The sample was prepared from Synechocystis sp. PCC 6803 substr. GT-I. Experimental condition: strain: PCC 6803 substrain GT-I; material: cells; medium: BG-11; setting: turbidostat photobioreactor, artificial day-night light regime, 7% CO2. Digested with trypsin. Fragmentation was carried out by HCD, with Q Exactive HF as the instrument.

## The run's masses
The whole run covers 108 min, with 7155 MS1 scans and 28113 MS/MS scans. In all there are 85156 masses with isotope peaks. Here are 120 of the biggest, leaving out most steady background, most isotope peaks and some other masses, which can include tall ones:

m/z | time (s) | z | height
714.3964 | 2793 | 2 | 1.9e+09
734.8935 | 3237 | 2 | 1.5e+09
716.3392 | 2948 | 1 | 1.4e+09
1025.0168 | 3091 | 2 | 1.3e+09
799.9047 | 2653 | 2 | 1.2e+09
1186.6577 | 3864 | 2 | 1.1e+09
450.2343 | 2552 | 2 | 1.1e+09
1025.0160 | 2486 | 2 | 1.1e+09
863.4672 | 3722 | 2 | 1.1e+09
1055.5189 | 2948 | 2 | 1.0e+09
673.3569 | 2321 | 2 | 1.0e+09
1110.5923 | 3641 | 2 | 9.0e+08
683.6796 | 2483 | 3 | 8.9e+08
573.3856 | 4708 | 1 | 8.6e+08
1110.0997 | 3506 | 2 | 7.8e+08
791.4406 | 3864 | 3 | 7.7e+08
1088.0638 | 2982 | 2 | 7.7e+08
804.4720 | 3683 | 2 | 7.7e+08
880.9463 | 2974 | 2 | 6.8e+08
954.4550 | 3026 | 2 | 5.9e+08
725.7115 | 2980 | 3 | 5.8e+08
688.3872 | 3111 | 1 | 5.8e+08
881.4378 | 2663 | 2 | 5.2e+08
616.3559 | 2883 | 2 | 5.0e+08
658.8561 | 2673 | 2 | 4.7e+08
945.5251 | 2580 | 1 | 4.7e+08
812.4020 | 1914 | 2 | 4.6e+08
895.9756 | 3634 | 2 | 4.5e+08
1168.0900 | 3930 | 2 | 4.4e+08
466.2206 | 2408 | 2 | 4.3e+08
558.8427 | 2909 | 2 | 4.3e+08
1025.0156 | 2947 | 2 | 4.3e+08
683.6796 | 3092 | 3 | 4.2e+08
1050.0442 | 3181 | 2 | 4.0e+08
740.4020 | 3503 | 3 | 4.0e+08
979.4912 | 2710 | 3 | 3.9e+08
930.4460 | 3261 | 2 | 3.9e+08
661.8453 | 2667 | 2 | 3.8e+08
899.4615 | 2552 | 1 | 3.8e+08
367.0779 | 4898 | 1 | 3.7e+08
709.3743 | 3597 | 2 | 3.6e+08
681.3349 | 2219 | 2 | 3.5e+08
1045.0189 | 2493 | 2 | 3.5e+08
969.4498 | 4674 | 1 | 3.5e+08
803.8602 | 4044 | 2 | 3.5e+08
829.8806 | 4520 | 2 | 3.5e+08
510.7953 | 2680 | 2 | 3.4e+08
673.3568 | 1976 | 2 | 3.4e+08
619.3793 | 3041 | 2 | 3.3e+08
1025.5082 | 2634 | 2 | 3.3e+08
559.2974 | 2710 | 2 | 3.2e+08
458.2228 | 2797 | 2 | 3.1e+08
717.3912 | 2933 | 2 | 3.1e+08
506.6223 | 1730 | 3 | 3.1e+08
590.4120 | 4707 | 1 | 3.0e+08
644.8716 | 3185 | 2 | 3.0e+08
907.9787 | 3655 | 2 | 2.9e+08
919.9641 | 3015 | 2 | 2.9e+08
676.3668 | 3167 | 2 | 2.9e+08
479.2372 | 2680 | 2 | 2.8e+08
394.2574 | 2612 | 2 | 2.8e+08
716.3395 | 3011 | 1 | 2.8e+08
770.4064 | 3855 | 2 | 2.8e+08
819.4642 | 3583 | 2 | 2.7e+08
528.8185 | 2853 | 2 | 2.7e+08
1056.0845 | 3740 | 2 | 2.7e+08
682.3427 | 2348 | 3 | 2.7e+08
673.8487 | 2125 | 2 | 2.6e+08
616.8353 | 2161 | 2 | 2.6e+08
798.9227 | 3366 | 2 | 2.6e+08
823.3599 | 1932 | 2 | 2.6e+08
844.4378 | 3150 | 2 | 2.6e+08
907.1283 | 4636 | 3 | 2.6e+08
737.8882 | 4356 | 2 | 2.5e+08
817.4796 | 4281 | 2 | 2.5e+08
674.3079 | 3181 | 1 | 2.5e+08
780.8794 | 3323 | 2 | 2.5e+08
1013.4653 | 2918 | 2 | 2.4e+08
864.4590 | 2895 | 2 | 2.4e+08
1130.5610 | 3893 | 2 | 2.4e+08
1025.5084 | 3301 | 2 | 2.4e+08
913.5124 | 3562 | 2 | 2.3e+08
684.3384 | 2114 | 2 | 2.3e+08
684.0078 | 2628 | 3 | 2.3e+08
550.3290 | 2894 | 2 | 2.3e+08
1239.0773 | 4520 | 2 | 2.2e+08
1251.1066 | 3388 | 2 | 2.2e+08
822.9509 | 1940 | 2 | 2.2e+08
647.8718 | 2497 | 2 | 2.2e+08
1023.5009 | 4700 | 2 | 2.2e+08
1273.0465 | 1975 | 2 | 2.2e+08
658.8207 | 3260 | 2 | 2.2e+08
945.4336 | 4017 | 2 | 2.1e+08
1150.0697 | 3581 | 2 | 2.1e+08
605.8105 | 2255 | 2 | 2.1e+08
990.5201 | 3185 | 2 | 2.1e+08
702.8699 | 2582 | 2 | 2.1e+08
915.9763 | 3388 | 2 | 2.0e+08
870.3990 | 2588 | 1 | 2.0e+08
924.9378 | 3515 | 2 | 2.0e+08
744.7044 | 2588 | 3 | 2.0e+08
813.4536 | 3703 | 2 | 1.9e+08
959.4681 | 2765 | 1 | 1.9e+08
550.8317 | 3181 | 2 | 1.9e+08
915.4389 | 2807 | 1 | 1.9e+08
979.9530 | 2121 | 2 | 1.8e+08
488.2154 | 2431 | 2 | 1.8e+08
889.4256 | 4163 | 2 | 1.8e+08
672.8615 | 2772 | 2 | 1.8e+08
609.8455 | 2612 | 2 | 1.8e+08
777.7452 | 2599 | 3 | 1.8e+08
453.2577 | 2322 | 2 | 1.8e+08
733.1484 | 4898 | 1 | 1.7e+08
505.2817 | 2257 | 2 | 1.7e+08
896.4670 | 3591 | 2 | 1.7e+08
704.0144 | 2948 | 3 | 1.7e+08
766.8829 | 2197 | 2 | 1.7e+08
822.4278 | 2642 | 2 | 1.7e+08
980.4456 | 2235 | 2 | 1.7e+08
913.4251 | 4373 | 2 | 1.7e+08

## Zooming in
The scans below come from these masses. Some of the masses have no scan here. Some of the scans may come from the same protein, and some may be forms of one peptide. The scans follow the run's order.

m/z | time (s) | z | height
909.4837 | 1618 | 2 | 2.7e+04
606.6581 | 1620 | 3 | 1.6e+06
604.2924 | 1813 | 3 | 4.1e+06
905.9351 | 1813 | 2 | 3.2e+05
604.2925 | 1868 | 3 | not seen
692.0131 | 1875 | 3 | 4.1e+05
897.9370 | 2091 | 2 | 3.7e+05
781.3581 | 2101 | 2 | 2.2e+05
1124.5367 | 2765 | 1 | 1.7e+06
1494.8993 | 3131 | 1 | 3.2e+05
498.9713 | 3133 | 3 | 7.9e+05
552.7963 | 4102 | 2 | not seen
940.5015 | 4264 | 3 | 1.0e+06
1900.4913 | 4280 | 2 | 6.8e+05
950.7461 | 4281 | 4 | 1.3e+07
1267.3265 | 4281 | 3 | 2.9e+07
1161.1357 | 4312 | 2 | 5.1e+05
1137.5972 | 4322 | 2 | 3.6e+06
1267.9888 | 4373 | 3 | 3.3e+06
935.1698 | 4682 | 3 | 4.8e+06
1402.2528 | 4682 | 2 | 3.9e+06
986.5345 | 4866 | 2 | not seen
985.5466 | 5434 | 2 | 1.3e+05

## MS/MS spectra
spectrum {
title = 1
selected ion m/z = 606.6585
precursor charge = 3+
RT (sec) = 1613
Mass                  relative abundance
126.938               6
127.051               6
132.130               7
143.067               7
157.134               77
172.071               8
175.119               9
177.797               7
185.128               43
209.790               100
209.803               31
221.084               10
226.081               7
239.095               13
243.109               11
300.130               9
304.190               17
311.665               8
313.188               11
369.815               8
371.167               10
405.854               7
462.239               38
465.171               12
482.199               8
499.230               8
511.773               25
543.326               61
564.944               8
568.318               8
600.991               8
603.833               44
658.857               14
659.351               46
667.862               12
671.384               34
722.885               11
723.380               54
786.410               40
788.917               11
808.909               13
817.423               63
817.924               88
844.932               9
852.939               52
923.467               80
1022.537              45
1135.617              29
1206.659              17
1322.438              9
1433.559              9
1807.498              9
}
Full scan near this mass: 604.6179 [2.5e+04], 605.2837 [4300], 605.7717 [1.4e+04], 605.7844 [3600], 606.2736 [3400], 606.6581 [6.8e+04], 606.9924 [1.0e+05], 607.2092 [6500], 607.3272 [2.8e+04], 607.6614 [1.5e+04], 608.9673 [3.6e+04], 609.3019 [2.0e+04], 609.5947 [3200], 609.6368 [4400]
Sequence: LAGNQQAIVHDQPGITR [confident]
From: GTPase Der (der, P74120)
Fragment annotation: 817.924 = y15²⁺+i; 923.467 = y8; 157.134 = a2; 817.423 = y15²⁺; 543.326 = y5; 723.380 = y13-NH3²⁺; 852.939 = y16²⁺; 659.351 = y12-NH3²⁺; 1022.537 = y9; 603.833 = y11²⁺; 185.128 = b2; 786.410 = y7; 462.239 = y8²⁺; 671.384 = y6; 1135.617 = y10; 511.773 = y9²⁺; 1206.659 = y11; 658.857 = y12-H2O²⁺; 808.909 = y15-NH3²⁺; 667.862 = y12²⁺; 243.109 = int(NQ); 722.885 = y13-H2O²⁺; 788.917 = y14²⁺; 313.188 = int(QAI); 371.167 = int(NQQ); 300.130 = int(GNQ); 175.119 = y1; 172.071 = int(GN); 568.318 = y10²⁺

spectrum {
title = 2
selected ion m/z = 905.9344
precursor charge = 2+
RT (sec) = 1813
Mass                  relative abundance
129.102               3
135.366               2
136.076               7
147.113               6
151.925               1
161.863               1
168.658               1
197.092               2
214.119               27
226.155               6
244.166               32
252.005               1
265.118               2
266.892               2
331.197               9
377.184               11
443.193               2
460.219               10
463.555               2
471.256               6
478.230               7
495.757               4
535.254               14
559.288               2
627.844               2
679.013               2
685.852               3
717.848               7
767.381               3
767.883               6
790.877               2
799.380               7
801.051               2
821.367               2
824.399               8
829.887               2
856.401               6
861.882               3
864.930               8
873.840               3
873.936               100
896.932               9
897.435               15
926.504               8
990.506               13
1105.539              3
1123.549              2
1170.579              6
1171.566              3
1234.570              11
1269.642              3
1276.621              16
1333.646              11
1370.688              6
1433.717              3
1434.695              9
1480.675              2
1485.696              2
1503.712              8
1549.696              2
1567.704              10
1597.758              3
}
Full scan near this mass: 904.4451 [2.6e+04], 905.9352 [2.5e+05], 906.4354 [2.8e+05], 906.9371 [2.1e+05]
Sequence: VNYTVEDIRADGM[+15.9949]SPK [confident]
From: DNA-directed RNA polymerase subunit alpha (rpoA, P73297)
Fragment annotation: 873.936 = parent-CH4SO²⁺; 244.166 = y2; 214.119 = b2; 1276.621 = b11; 897.435 = parent-H2O²⁺+i; 535.254 = y5; 990.506 = y9; 377.184 = b3; 1333.646 = b12; 1234.570 = y11; 460.219 = b4-H2O; 1567.704 = b14; 331.197 = y3; 1434.695 = y13; 896.932 = parent-H2O²⁺; 926.504 = y9-CH4SO; 824.399 = y15-CH4SO²⁺; 1503.712 = b14-CH4SO; 799.380 = y14²⁺; 478.230 = b4; 717.848 = y13²⁺; 136.076 = imm Y; 856.401 = y15²⁺; 147.113 = y1; 1370.688 = y13-CH4SO; 1170.579 = y11-CH4SO; 471.256 = y5-CH4SO; 767.883 = y14-CH4SO²⁺+i; 226.155 = y2-H2O; 495.757 = y9²⁺; 129.102 = y1-H2O; 1105.539 = y10; 1269.642 = y12-CH4SO; 767.381 = y14-CH4SO²⁺; 1597.758 = y14; 685.852 = y13-CH4SO²⁺; 1480.675 = b13; 1549.696 = b14-H2O; 559.288 = b5-H2O; 821.367 = b7; 197.092 = b2-NH3; 265.118 = int(YT)

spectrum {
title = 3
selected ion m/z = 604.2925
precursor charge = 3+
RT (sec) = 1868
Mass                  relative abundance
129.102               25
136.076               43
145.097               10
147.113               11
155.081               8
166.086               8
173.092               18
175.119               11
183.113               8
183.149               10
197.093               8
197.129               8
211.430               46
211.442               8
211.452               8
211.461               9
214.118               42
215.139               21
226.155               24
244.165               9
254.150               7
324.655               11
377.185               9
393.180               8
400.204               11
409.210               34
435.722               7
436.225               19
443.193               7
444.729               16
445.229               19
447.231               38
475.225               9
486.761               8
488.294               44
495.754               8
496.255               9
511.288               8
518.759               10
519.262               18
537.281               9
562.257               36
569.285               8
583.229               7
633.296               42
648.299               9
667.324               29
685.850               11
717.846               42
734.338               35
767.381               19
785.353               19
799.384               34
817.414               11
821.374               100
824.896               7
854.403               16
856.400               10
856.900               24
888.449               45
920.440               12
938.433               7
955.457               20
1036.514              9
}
Same neutral mass as scan 2, in a different charge state. Recurring here: that scan's b3, b7, y1, y2, y9²⁺, y13²⁺, y14²⁺ and y15²⁺.
Sequence: VNYTVEDIRADGM[+15.9949]SPK [probable]
From: DNA-directed RNA polymerase subunit alpha (rpoA, P73297)
Fragment annotation: 821.374 = b7; 136.076 = imm Y; 214.118 = b2; 717.846 = y13²⁺; 799.384 = y14²⁺; 667.324 = b12²⁺; 129.102 = y1-H2O; 226.155 = y2-H2O; 767.381 = y14-CH4SO²⁺; 147.113 = y1; 685.850 = y13-CH4SO²⁺; 856.400 = y15²⁺; 244.165 = y2; 377.185 = b3; 496.255 = y9²⁺+i; 495.754 = y9²⁺; 197.093 = b2-NH3

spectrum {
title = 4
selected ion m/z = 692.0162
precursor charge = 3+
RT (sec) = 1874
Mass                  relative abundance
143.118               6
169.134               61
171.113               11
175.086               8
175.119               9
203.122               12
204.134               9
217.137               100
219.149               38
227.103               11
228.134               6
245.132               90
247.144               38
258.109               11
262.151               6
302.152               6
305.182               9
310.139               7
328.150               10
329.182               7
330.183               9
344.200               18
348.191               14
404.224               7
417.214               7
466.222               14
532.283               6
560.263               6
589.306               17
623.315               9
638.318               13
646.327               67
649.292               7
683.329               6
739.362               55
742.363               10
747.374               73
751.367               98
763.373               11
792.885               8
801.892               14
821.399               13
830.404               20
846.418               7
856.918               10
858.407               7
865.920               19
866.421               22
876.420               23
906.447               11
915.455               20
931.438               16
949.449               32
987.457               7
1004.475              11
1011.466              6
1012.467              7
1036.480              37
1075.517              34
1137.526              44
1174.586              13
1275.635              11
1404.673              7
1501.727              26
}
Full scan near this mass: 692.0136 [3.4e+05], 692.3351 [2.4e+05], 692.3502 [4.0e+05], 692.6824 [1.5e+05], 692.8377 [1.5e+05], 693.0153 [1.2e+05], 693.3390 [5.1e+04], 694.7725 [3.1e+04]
Sequence: IMVAGTPETVAQHPSSYTGK [confident]
From: UvrABC system protein A (uvrA, P73412)
Fragment annotation: 217.137 = a2; 751.367 = y14²⁺; 245.132 = b2; 739.362 = y7; 1075.517 = y10; 1501.727 = y14; 876.420 = y8; 866.421 = y17²⁺+i; 830.404 = y16²⁺; 915.455 = y18²⁺; 865.920 = y17²⁺; 344.200 = b3; 801.892 = y15²⁺; 638.318 = y12²⁺; 1174.586 = y11; 821.399 = y16-H2O²⁺; 1275.635 = y12; 1004.475 = y9; 227.103 = int(PE); 906.447 = y18-H2O²⁺; 171.113 = int(VA); 856.918 = y17-H2O²⁺; 328.150 = int(TPE); 742.363 = y14-H2O²⁺; 305.182 = y3; 204.134 = y2; 792.885 = y15-H2O²⁺; 310.139 = int(TPE-H2O); 329.182 = int(VAGT); 987.457 = y9-NH3; 858.407 = y8-H2O; 1404.673 = y13; 228.134 = int(VAG); 302.152 = int(MVA); 143.118 = int(VA-CO)

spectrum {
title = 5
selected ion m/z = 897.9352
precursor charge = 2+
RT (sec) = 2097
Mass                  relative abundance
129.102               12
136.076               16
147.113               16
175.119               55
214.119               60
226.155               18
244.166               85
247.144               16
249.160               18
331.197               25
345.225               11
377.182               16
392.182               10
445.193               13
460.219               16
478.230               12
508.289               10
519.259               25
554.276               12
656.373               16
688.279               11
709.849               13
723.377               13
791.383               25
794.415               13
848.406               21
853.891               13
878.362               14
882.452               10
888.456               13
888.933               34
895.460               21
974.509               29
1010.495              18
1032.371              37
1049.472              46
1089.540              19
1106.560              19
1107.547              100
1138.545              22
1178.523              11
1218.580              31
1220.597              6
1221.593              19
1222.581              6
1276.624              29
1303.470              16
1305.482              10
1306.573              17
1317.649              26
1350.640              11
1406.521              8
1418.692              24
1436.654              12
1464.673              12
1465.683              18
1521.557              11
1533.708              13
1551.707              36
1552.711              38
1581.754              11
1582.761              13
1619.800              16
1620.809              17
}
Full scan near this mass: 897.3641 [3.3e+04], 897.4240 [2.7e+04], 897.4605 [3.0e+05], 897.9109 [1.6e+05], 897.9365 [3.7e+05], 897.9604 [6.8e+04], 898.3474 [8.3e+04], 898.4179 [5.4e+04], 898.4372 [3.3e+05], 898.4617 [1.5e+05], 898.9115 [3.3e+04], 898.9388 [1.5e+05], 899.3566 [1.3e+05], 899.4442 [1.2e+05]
Compared with scan 2, this peptide measures about 16.00 Da lighter. The peaks in common include that scan's b2, b3, b4, b11, y1, y2 and y3. Shifted by that mass: that scan's b13 to 1464.673, b14 to 1551.707, y5 to 519.259, y9 to 974.509, y10 to 1089.540.
Sequence: VNYTVEDIRADGMSPK [confident]
From: DNA-directed RNA polymerase subunit alpha (rpoA, P73297)
Fragment annotation: 244.166 = y2; 214.119 = b2; 1552.711 = b14+i; 1551.707 = b14; 888.933 = parent-H2O²⁺; 1218.580 = y11; 974.509 = y9; 1276.624 = b11; 1317.649 = y12; 519.259 = y5; 331.197 = y3; 791.383 = y14²⁺; 1418.692 = y13; 848.406 = y15²⁺; 1089.540 = y10; 1465.683 = b13+i; 226.155 = y2-H2O; 147.113 = y1; 136.076 = imm Y; 460.219 = b4-H2O; 377.182 = b3; 709.849 = y13²⁺; 1582.761 = y14+i; 445.193 = int(TVED); 1533.708 = b14-H2O; 129.102 = y1-H2O; 1464.673 = b13; 478.230 = b4; 1581.754 = y14

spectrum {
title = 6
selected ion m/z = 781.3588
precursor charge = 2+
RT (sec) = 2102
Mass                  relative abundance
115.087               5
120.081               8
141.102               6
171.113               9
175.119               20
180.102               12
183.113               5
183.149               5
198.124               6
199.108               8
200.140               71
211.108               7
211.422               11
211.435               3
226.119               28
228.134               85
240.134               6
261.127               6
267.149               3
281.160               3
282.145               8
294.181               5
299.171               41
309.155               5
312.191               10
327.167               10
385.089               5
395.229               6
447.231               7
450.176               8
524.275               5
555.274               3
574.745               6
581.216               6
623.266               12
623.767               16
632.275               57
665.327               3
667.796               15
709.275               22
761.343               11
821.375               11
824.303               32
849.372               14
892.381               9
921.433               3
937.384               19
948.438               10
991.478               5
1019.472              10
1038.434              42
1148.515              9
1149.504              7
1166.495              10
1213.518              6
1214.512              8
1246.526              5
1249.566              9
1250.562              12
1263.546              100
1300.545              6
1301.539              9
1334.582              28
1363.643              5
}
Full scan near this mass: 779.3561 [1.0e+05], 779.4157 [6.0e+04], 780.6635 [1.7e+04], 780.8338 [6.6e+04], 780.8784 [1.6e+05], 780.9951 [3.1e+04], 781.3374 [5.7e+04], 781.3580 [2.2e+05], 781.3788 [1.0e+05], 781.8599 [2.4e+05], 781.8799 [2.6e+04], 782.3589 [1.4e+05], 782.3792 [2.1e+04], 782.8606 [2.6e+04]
Sequence: NIAPQTIDQMC[+57.0215]DR [confident]
From: UvrABC system protein A (uvrA, P73412)
Fragment annotation: 1263.546 = y10; 228.134 = b2; 200.140 = a2; 632.275 = y10²⁺; 1038.434 = y8; 299.171 = b3; 824.303 = y6; 226.119 = int(PQ); 1334.582 = y11; 709.275 = y5; 175.119 = y1; 937.384 = y7; 623.767 = y10-NH3²⁺; 667.796 = y11²⁺; 623.266 = y10-H2O²⁺; 1166.495 = y9; 327.167 = int(PQT); 282.145 = b3-NH3; 450.176 = y3; 211.108 = b2-NH3; 574.745 = y9-H2O²⁺; 581.216 = y4; 198.124 = int(PQ-CO); 309.155 = int(PQT-H2O); 1246.526 = y10-NH3; 281.160 = b3-H2O; 555.274 = int(PQTID)
Probably co-isolated: LGEVHEGESTM[+15.9949]DFMEQEAER (3+), giving 171.113 = b2; 665.327 = b6; 761.343 = y6; 892.381 = y7; 1301.539 = b12

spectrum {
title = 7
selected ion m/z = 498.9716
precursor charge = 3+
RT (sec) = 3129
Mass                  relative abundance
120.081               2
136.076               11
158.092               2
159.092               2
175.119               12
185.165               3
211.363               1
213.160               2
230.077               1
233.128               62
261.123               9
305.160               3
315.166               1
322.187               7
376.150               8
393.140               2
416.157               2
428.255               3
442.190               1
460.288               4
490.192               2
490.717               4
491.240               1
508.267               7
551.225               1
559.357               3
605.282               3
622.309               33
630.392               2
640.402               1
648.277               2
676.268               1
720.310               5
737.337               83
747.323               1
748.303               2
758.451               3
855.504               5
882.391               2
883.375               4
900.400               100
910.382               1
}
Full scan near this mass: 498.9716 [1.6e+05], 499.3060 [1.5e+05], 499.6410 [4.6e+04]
Sequence: VLLSNLPGAAVTAIR [probable]
From: DNA-directed RNA polymerase subunit alpha (rpoA, P73297)
Fragment annotation: 175.119 = y1; 855.504 = y9; 460.288 = y4; 185.165 = a2; 758.451 = y8; 428.255 = y9²⁺; 559.357 = y5; 630.392 = y6; 213.160 = b2; 158.092 = y1-NH3; 640.402 = b6

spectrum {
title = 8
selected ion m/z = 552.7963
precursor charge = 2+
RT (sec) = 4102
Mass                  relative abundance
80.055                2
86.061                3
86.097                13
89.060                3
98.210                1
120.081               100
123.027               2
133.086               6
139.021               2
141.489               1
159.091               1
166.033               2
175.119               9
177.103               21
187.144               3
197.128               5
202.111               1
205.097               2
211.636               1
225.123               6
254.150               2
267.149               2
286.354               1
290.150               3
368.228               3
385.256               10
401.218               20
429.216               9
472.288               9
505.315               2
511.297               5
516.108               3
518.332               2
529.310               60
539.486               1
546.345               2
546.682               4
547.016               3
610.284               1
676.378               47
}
Sequence: [-17.0265]-QLGFFGSPIR [confident]
From: GTPase Der (der, P74120)
Fragment annotation: 120.081 = imm F; 529.310 = y5; 676.378 = y6; 177.103 = int(GF-CO); 401.218 = a4; 86.097 = imm L/I; 385.256 = y3; 175.119 = y1; 429.216 = b4; 472.288 = y4; 225.123 = b2; 511.297 = y5-H2O; 197.128 = a2; 368.228 = y3-NH3; 205.097 = int(GF); 254.150 = a3

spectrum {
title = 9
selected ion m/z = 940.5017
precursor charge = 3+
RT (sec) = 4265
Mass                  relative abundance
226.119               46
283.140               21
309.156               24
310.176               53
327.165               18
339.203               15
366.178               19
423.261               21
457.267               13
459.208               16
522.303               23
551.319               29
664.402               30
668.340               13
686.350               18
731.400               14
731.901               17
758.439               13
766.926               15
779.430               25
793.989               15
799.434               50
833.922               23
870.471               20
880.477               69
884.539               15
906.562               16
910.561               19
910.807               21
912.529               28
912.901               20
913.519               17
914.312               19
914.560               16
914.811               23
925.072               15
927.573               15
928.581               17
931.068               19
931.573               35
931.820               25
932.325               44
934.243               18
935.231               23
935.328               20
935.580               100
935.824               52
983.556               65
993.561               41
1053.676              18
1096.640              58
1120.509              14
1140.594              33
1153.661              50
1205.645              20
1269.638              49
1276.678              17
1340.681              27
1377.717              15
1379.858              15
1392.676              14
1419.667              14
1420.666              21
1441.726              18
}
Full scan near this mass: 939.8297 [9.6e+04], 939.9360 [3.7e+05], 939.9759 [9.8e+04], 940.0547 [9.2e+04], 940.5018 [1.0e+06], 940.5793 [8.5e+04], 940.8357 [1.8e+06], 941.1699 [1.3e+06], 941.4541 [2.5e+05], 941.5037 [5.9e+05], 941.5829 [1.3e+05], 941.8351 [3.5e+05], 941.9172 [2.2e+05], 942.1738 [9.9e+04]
Sequence: LPGAPYSIIALGPQTAEM[+15.9949]ITDLGAIYK [confident]
From: Photosystem II assembly lipoprotein Ycf48 (ycf48, P73069)
Fragment annotation: 880.477 = y8; 983.556 = b10; 1096.640 = b11; 310.176 = y2; 1153.661 = b12; 799.434 = b8; 1269.638 = y11; 226.119 = int(PQ); 993.561 = y9; 1140.594 = y10; 664.402 = y6; 551.319 = y5; 1340.681 = y12; 779.430 = y7; 309.156 = int(PQT-H2O); 833.922 = y15²⁺; 283.140 = int(GPQ); 423.261 = y3; 1205.645 = y11-CH4SO; 686.350 = b7; 327.165 = int(PQT); 1441.726 = y13; 1276.678 = y24²⁺; 1377.717 = y13-CH4SO; 339.203 = b4; 668.340 = b7-H2O

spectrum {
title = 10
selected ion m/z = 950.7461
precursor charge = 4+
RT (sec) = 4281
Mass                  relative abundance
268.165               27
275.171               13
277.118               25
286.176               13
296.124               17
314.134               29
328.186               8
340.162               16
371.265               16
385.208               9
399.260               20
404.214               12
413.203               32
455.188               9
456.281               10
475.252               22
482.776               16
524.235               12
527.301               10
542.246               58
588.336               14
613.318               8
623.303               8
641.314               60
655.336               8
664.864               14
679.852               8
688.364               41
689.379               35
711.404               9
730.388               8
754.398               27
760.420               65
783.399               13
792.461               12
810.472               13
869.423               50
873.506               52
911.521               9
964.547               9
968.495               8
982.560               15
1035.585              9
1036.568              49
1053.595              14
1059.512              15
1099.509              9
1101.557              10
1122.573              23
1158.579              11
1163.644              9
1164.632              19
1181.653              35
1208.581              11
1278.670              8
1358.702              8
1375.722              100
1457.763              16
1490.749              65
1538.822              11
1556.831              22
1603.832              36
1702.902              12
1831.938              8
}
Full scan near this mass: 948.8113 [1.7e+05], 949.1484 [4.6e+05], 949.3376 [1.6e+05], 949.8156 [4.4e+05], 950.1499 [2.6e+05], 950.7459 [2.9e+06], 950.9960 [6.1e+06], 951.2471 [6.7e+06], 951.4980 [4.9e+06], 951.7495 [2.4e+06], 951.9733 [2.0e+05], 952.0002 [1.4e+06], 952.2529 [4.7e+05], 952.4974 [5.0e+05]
Sequence: LTAIGPGTVTAAQFEVPSEVEVIDPNQYIATLAEGAK [confident]
From: DNA-directed RNA polymerase subunit alpha (rpoA, P73297)
Fragment annotation: 1375.722 = y13; 760.420 = y8; 1490.749 = y14; 641.314 = int(PSEVEV); 542.246 = int(PSEVE); 873.506 = y9; 1036.568 = y10; 688.364 = y13²⁺; 1603.832 = y15; 689.379 = y7; 1181.653 = b13; 413.203 = int(EVPS); 314.134 = int(PSE); 268.165 = b3-H2O; 277.118 = int(FE); 1122.573 = y21²⁺; 1556.831 = b16; 475.252 = y5; 399.260 = b4; 1164.632 = y11; 296.124 = int(PSE-H2O); 371.265 = a4; 1457.763 = b15; 340.162 = int(PNQ); 982.560 = b11; 588.336 = y6; 1053.595 = b12; 810.472 = b9; 275.171 = y3; 286.176 = b3; 792.461 = b9-H2O; 404.214 = y4; 1702.902 = y16; 1538.822 = b16-H2O; 456.281 = b5; 1163.644 = b13-H2O; 711.404 = b8; 455.188 = int(DPNQ); 964.547 = b11-H2O; 911.521 = b10; 1035.585 = b12-H2O; 1278.670 = y12; 1358.702 = y13-NH3; 1831.938 = y17; 679.852 = y13-NH3²⁺; 328.186 = int(VEV)

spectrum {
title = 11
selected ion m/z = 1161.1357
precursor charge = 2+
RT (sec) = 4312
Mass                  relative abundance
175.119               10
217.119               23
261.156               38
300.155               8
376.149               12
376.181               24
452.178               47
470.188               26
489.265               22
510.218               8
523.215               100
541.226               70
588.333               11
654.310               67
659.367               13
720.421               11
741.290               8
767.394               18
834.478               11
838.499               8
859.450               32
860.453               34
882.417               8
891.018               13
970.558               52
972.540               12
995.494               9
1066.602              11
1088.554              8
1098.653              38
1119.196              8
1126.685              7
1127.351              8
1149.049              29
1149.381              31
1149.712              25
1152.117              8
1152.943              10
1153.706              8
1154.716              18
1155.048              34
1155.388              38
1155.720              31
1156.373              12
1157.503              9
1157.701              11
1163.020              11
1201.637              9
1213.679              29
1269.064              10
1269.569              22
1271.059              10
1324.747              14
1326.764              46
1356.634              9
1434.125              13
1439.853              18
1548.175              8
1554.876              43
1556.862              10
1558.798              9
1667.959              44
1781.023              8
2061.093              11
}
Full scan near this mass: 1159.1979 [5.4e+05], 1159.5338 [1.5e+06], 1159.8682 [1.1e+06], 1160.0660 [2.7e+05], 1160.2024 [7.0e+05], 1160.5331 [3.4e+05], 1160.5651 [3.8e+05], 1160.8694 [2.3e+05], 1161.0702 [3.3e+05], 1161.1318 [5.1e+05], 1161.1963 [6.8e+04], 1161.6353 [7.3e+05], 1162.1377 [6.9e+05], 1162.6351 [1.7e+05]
Sequence: [-17.0265]-QAEGTAIIDILDKPTLAVLDGGK [confident]
From: UvrABC system protein A (uvrA, P73412)
Fragment annotation: 523.215 = b6-H2O; 541.226 = b6; 654.310 = b7; 970.558 = y10; 452.178 = b5-H2O; 1326.764 = y13; 1667.959 = y16; 1554.876 = y15; 1098.653 = y11; 261.156 = y3; 1213.679 = y12; 470.188 = b5; 376.181 = y4; 489.265 = y5; 767.394 = b8; 1439.853 = y14; 891.018 = y17²⁺; 659.367 = y7; 588.333 = y6; 720.421 = y14²⁺; 2061.093 = b20; 834.478 = y16²⁺; 995.494 = b10; 1152.117 = parent-H2O²⁺; 1781.023 = y17; 882.417 = b9

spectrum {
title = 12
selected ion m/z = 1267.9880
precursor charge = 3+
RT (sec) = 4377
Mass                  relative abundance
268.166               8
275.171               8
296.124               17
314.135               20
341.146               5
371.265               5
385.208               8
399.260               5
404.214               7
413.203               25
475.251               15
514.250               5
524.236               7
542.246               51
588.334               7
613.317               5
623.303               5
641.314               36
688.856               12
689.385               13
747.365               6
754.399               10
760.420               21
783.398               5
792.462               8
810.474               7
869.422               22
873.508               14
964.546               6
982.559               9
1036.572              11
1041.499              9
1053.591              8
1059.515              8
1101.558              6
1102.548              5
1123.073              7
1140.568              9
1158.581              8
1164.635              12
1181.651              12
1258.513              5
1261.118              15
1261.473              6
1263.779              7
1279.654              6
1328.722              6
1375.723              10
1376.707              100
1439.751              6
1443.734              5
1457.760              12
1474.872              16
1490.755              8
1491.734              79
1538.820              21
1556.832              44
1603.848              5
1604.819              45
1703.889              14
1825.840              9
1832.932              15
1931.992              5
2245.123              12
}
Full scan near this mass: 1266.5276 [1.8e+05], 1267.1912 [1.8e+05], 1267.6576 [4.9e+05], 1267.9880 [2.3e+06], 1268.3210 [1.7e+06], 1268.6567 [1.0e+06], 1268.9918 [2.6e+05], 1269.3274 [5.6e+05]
Sequence: LTAIGPGTVTAAQFEVPSEVEVIDPN[+0.9840]QYIATLAEGAK isolated at M+1 [probable]
From: DNA-directed RNA polymerase subunit alpha (rpoA, P73297)
Fragment annotation: 1376.707 = y13; 1491.734 = y14; 542.246 = int(PSEVE); 1604.819 = y15; 1556.832 = b16; 641.314 = int(PSEVEV); 413.203 = int(EVPS); 1538.820 = b16-H2O; 760.420 = y8; 314.135 = int(PSE); 296.124 = int(PSE-H2O); 1832.932 = y17; 475.251 = y5; 1703.889 = y16; 873.508 = y9; 689.385 = y7; 1181.651 = b13; 2245.123 = y21; 688.856 = y13²⁺; 1457.760 = b15; 1164.635 = y11; 1036.572 = y10; 982.559 = b11; 1053.591 = b12; 275.171 = y3; 268.166 = b3-H2O; 792.462 = b9-H2O; 810.474 = b9; 588.334 = y6; 1123.073 = y21²⁺; 404.214 = y4; 1439.751 = b15-H2O; 1328.722 = b14; 964.546 = b11-H2O; 1279.654 = y12; 1931.992 = y18; 341.146 = int(PN[+0.9840]Q); 399.260 = b4; 371.265 = a4

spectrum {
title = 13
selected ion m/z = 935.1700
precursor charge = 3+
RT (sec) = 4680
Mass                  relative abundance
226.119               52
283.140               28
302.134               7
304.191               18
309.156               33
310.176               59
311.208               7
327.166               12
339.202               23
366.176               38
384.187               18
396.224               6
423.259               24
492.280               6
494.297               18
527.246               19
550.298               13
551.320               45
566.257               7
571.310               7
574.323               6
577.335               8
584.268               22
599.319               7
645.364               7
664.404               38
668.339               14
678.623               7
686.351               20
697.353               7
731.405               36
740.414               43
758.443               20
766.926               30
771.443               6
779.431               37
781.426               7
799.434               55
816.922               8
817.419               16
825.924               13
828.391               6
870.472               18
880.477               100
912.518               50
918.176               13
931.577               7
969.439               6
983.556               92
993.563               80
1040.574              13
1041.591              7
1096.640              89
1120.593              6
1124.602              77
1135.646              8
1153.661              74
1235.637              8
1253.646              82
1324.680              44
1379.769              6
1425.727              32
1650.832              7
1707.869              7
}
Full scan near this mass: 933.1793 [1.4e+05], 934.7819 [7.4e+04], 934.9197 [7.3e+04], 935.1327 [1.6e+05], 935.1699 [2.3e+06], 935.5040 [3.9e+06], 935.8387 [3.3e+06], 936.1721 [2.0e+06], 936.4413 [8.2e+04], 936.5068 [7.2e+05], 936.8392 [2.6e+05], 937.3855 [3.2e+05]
Compared with scan 9, the neutral mass is about 16.00 Da lighter. Shared peaks include that scan's b12, y2, y3, y5, y6, y7, y8 and y9. Shifted by that mass, divided by the ion's charge: that scan's y10 to 1124.602, y11 to 1253.646, y12 to 1324.680, y13 to 1425.727, y15²⁺ to 825.924.
Sequence: LPGAPYSIIALGPQTAEMITDLGAIYK [confident]
From: Photosystem II assembly lipoprotein Ycf48 (ycf48, P73069)
Fragment annotation: 880.477 = y8; 983.556 = b10; 1096.640 = b11; 1253.646 = y11; 993.563 = y9; 1124.602 = y10; 1153.661 = b12; 310.176 = y2; 799.434 = b8; 226.119 = int(PQ); 912.518 = b9; 551.320 = y5; 1324.680 = y12; 664.404 = y6; 779.431 = y7; 309.156 = int(PQT-H2O); 1425.727 = y13; 283.140 = int(GPQ); 423.259 = y3; 339.202 = b4; 686.351 = b7; 527.246 = int(PQTAE); 384.187 = int(GPQT); 494.297 = y4; 668.339 = b7-H2O; 825.924 = y15²⁺; 327.166 = int(PQT); 1235.637 = y11-H2O; 816.922 = y15-H2O²⁺; 1135.646 = b12-H2O; 645.364 = int(PYSIIA); 302.134 = int(TAE); 599.319 = b6; 311.208 = a4; 1707.869 = y16; 781.426 = b8-H2O; 1650.832 = y15; 574.323 = int(PYSII); 396.224 = int(LGPQ); 771.443 = a8

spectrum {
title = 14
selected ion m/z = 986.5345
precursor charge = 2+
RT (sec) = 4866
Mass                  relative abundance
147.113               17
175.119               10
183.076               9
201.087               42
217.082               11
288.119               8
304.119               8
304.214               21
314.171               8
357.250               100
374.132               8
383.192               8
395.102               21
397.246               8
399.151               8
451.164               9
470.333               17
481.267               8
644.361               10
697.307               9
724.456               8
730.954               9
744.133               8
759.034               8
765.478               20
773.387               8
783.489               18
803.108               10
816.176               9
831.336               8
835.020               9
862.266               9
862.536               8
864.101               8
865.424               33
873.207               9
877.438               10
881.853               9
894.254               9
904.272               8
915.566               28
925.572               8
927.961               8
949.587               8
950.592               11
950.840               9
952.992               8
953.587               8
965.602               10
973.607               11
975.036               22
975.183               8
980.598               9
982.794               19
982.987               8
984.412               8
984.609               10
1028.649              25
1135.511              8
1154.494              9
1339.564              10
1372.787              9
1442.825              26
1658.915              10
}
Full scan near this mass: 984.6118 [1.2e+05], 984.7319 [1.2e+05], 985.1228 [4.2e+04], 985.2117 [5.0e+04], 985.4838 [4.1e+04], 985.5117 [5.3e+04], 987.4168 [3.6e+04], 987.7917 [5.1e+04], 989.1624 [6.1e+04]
Sequence: EALSEAS[+27.9949]DIIANLFIPLK [probable]
From: DNA-directed RNA polymerase subunit alpha (rpoA, P73297)
Fragment annotation: 357.250 = y3; 201.087 = b2; 915.566 = y8; 1442.825 = y13; 1028.649 = y9; 470.333 = y4; 147.113 = y1; 183.076 = b2-H2O; 314.171 = b3; 383.192 = b4-H2O; 288.119 = int(SEA); 831.336 = b8

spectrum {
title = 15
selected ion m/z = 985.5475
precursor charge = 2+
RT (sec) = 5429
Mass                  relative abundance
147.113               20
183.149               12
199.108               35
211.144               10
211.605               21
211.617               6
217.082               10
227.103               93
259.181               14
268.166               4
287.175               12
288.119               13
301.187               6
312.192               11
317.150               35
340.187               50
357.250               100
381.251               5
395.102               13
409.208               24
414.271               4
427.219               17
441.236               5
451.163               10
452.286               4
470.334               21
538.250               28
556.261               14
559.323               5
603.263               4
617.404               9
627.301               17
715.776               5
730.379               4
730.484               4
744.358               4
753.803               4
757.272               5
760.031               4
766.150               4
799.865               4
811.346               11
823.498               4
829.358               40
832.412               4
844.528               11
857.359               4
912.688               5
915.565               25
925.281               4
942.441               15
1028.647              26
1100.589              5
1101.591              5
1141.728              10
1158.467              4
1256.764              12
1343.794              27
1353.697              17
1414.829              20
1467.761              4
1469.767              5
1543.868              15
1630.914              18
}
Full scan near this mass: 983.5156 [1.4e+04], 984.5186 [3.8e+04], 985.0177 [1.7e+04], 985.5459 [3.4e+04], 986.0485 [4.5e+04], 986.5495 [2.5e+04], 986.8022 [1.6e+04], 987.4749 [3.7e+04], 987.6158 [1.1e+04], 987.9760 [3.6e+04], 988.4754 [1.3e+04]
Compared with scan 14, this peptide measures about 1.97 Da lighter. The peaks in common include that scan's y1, y3, y4, y8 and y9. Moved by the same mass: scan 14's b8 to 829.358.
Sequence: [+26.0157]-EALSEASDIIANLFIPLK [probable]
From: DNA-directed RNA polymerase subunit alpha (rpoA, P73297)
Fragment annotation: 357.250 = y3; 227.103 = b2; 340.187 = b3; 829.358 = b8; 199.108 = a2; 538.250 = b5-H2O; 1343.794 = y12; 1028.647 = y9; 915.565 = y8; 409.208 = b4-H2O; 470.334 = y4; 147.113 = y1; 1414.829 = y13; 1630.914 = y15; 427.219 = b4; 1353.697 = b13; 627.301 = b6; 1543.868 = y14; 942.441 = b9; 556.261 = b5; 288.119 = int(SEA); 183.149 = int(IP-CO); 1256.764 = y11; 811.346 = b8-H2O; 312.192 = a3; 844.528 = y7; 217.082 = int(SE); 1141.728 = y10; 211.144 = int(IP); 617.404 = y5; 730.484 = y6

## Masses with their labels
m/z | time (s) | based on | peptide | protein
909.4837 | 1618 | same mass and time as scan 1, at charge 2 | LAGNQQAIVHDQPGITR | der
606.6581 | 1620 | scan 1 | LAGNQQAIVHDQPGITR | der
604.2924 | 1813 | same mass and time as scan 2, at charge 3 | VNYTVEDIRADGM[+15.9949]SPK | rpoA
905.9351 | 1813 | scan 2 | VNYTVEDIRADGM[+15.9949]SPK | rpoA
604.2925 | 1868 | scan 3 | VNYTVEDIRADGM[+15.9949]SPK | rpoA
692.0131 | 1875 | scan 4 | IMVAGTPETVAQHPSSYTGK | uvrA
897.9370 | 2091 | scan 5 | VNYTVEDIRADGMSPK | rpoA
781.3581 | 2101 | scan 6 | NIAPQTIDQMC[+57.0215]DR | uvrA
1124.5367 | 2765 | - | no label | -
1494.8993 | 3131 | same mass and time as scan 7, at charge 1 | VLLSNLPGAAVTAIR | rpoA
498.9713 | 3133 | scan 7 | VLLSNLPGAAVTAIR | rpoA
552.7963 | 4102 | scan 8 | [-17.0265]-QLGFFGSPIR | der
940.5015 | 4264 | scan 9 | LPGAPYSIIALGPQTAEM[+15.9949]ITDLGAIYK | ycf48
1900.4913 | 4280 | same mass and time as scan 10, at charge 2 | LTAIGPGTVTAAQFEVPSEVEVIDPNQYIATLAEGAK | rpoA
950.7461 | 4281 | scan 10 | LTAIGPGTVTAAQFEVPSEVEVIDPNQYIATLAEGAK | rpoA
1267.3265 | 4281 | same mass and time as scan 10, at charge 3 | LTAIGPGTVTAAQFEVPSEVEVIDPNQYIATLAEGAK | rpoA
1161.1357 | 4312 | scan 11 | [-17.0265]-QAEGTAIIDILDKPTLAVLDGGK | uvrA
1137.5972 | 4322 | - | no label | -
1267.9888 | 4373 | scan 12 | LTAIGPGTVTAAQFEVPSEVEVIDPN[+0.9840]QYIATLAEGAK isolated at M+1 | rpoA
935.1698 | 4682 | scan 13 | LPGAPYSIIALGPQTAEMITDLGAIYK | ycf48
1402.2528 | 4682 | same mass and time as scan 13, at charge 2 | LPGAPYSIIALGPQTAEMITDLGAIYK | ycf48
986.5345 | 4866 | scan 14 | EALSEAS[+27.9949]DIIANLFIPLK | rpoA
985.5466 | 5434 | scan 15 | [+26.0157]-EALSEASDIIANLFIPLK | rpoA

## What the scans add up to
- Scans 1 and 8: 2 peptides of GTPase Der (der, P74120). These scans cover residues 23-39 and 422-431 of its 452 residues.
- Scans 2, 3, 5, 7, 10, 12, 14 and 15: 4 peptides of DNA-directed RNA polymerase subunit alpha (rpoA, P73297). These scans cover residues 43-57, 99-135, 176-191 and 208-225 of its 314 residues.
- Scans 4, 6 and 11: 3 peptides of UvrABC system protein A (uvrA, P73412). These scans cover residues 129-141, 230-252 and 943-962 of its 970 residues.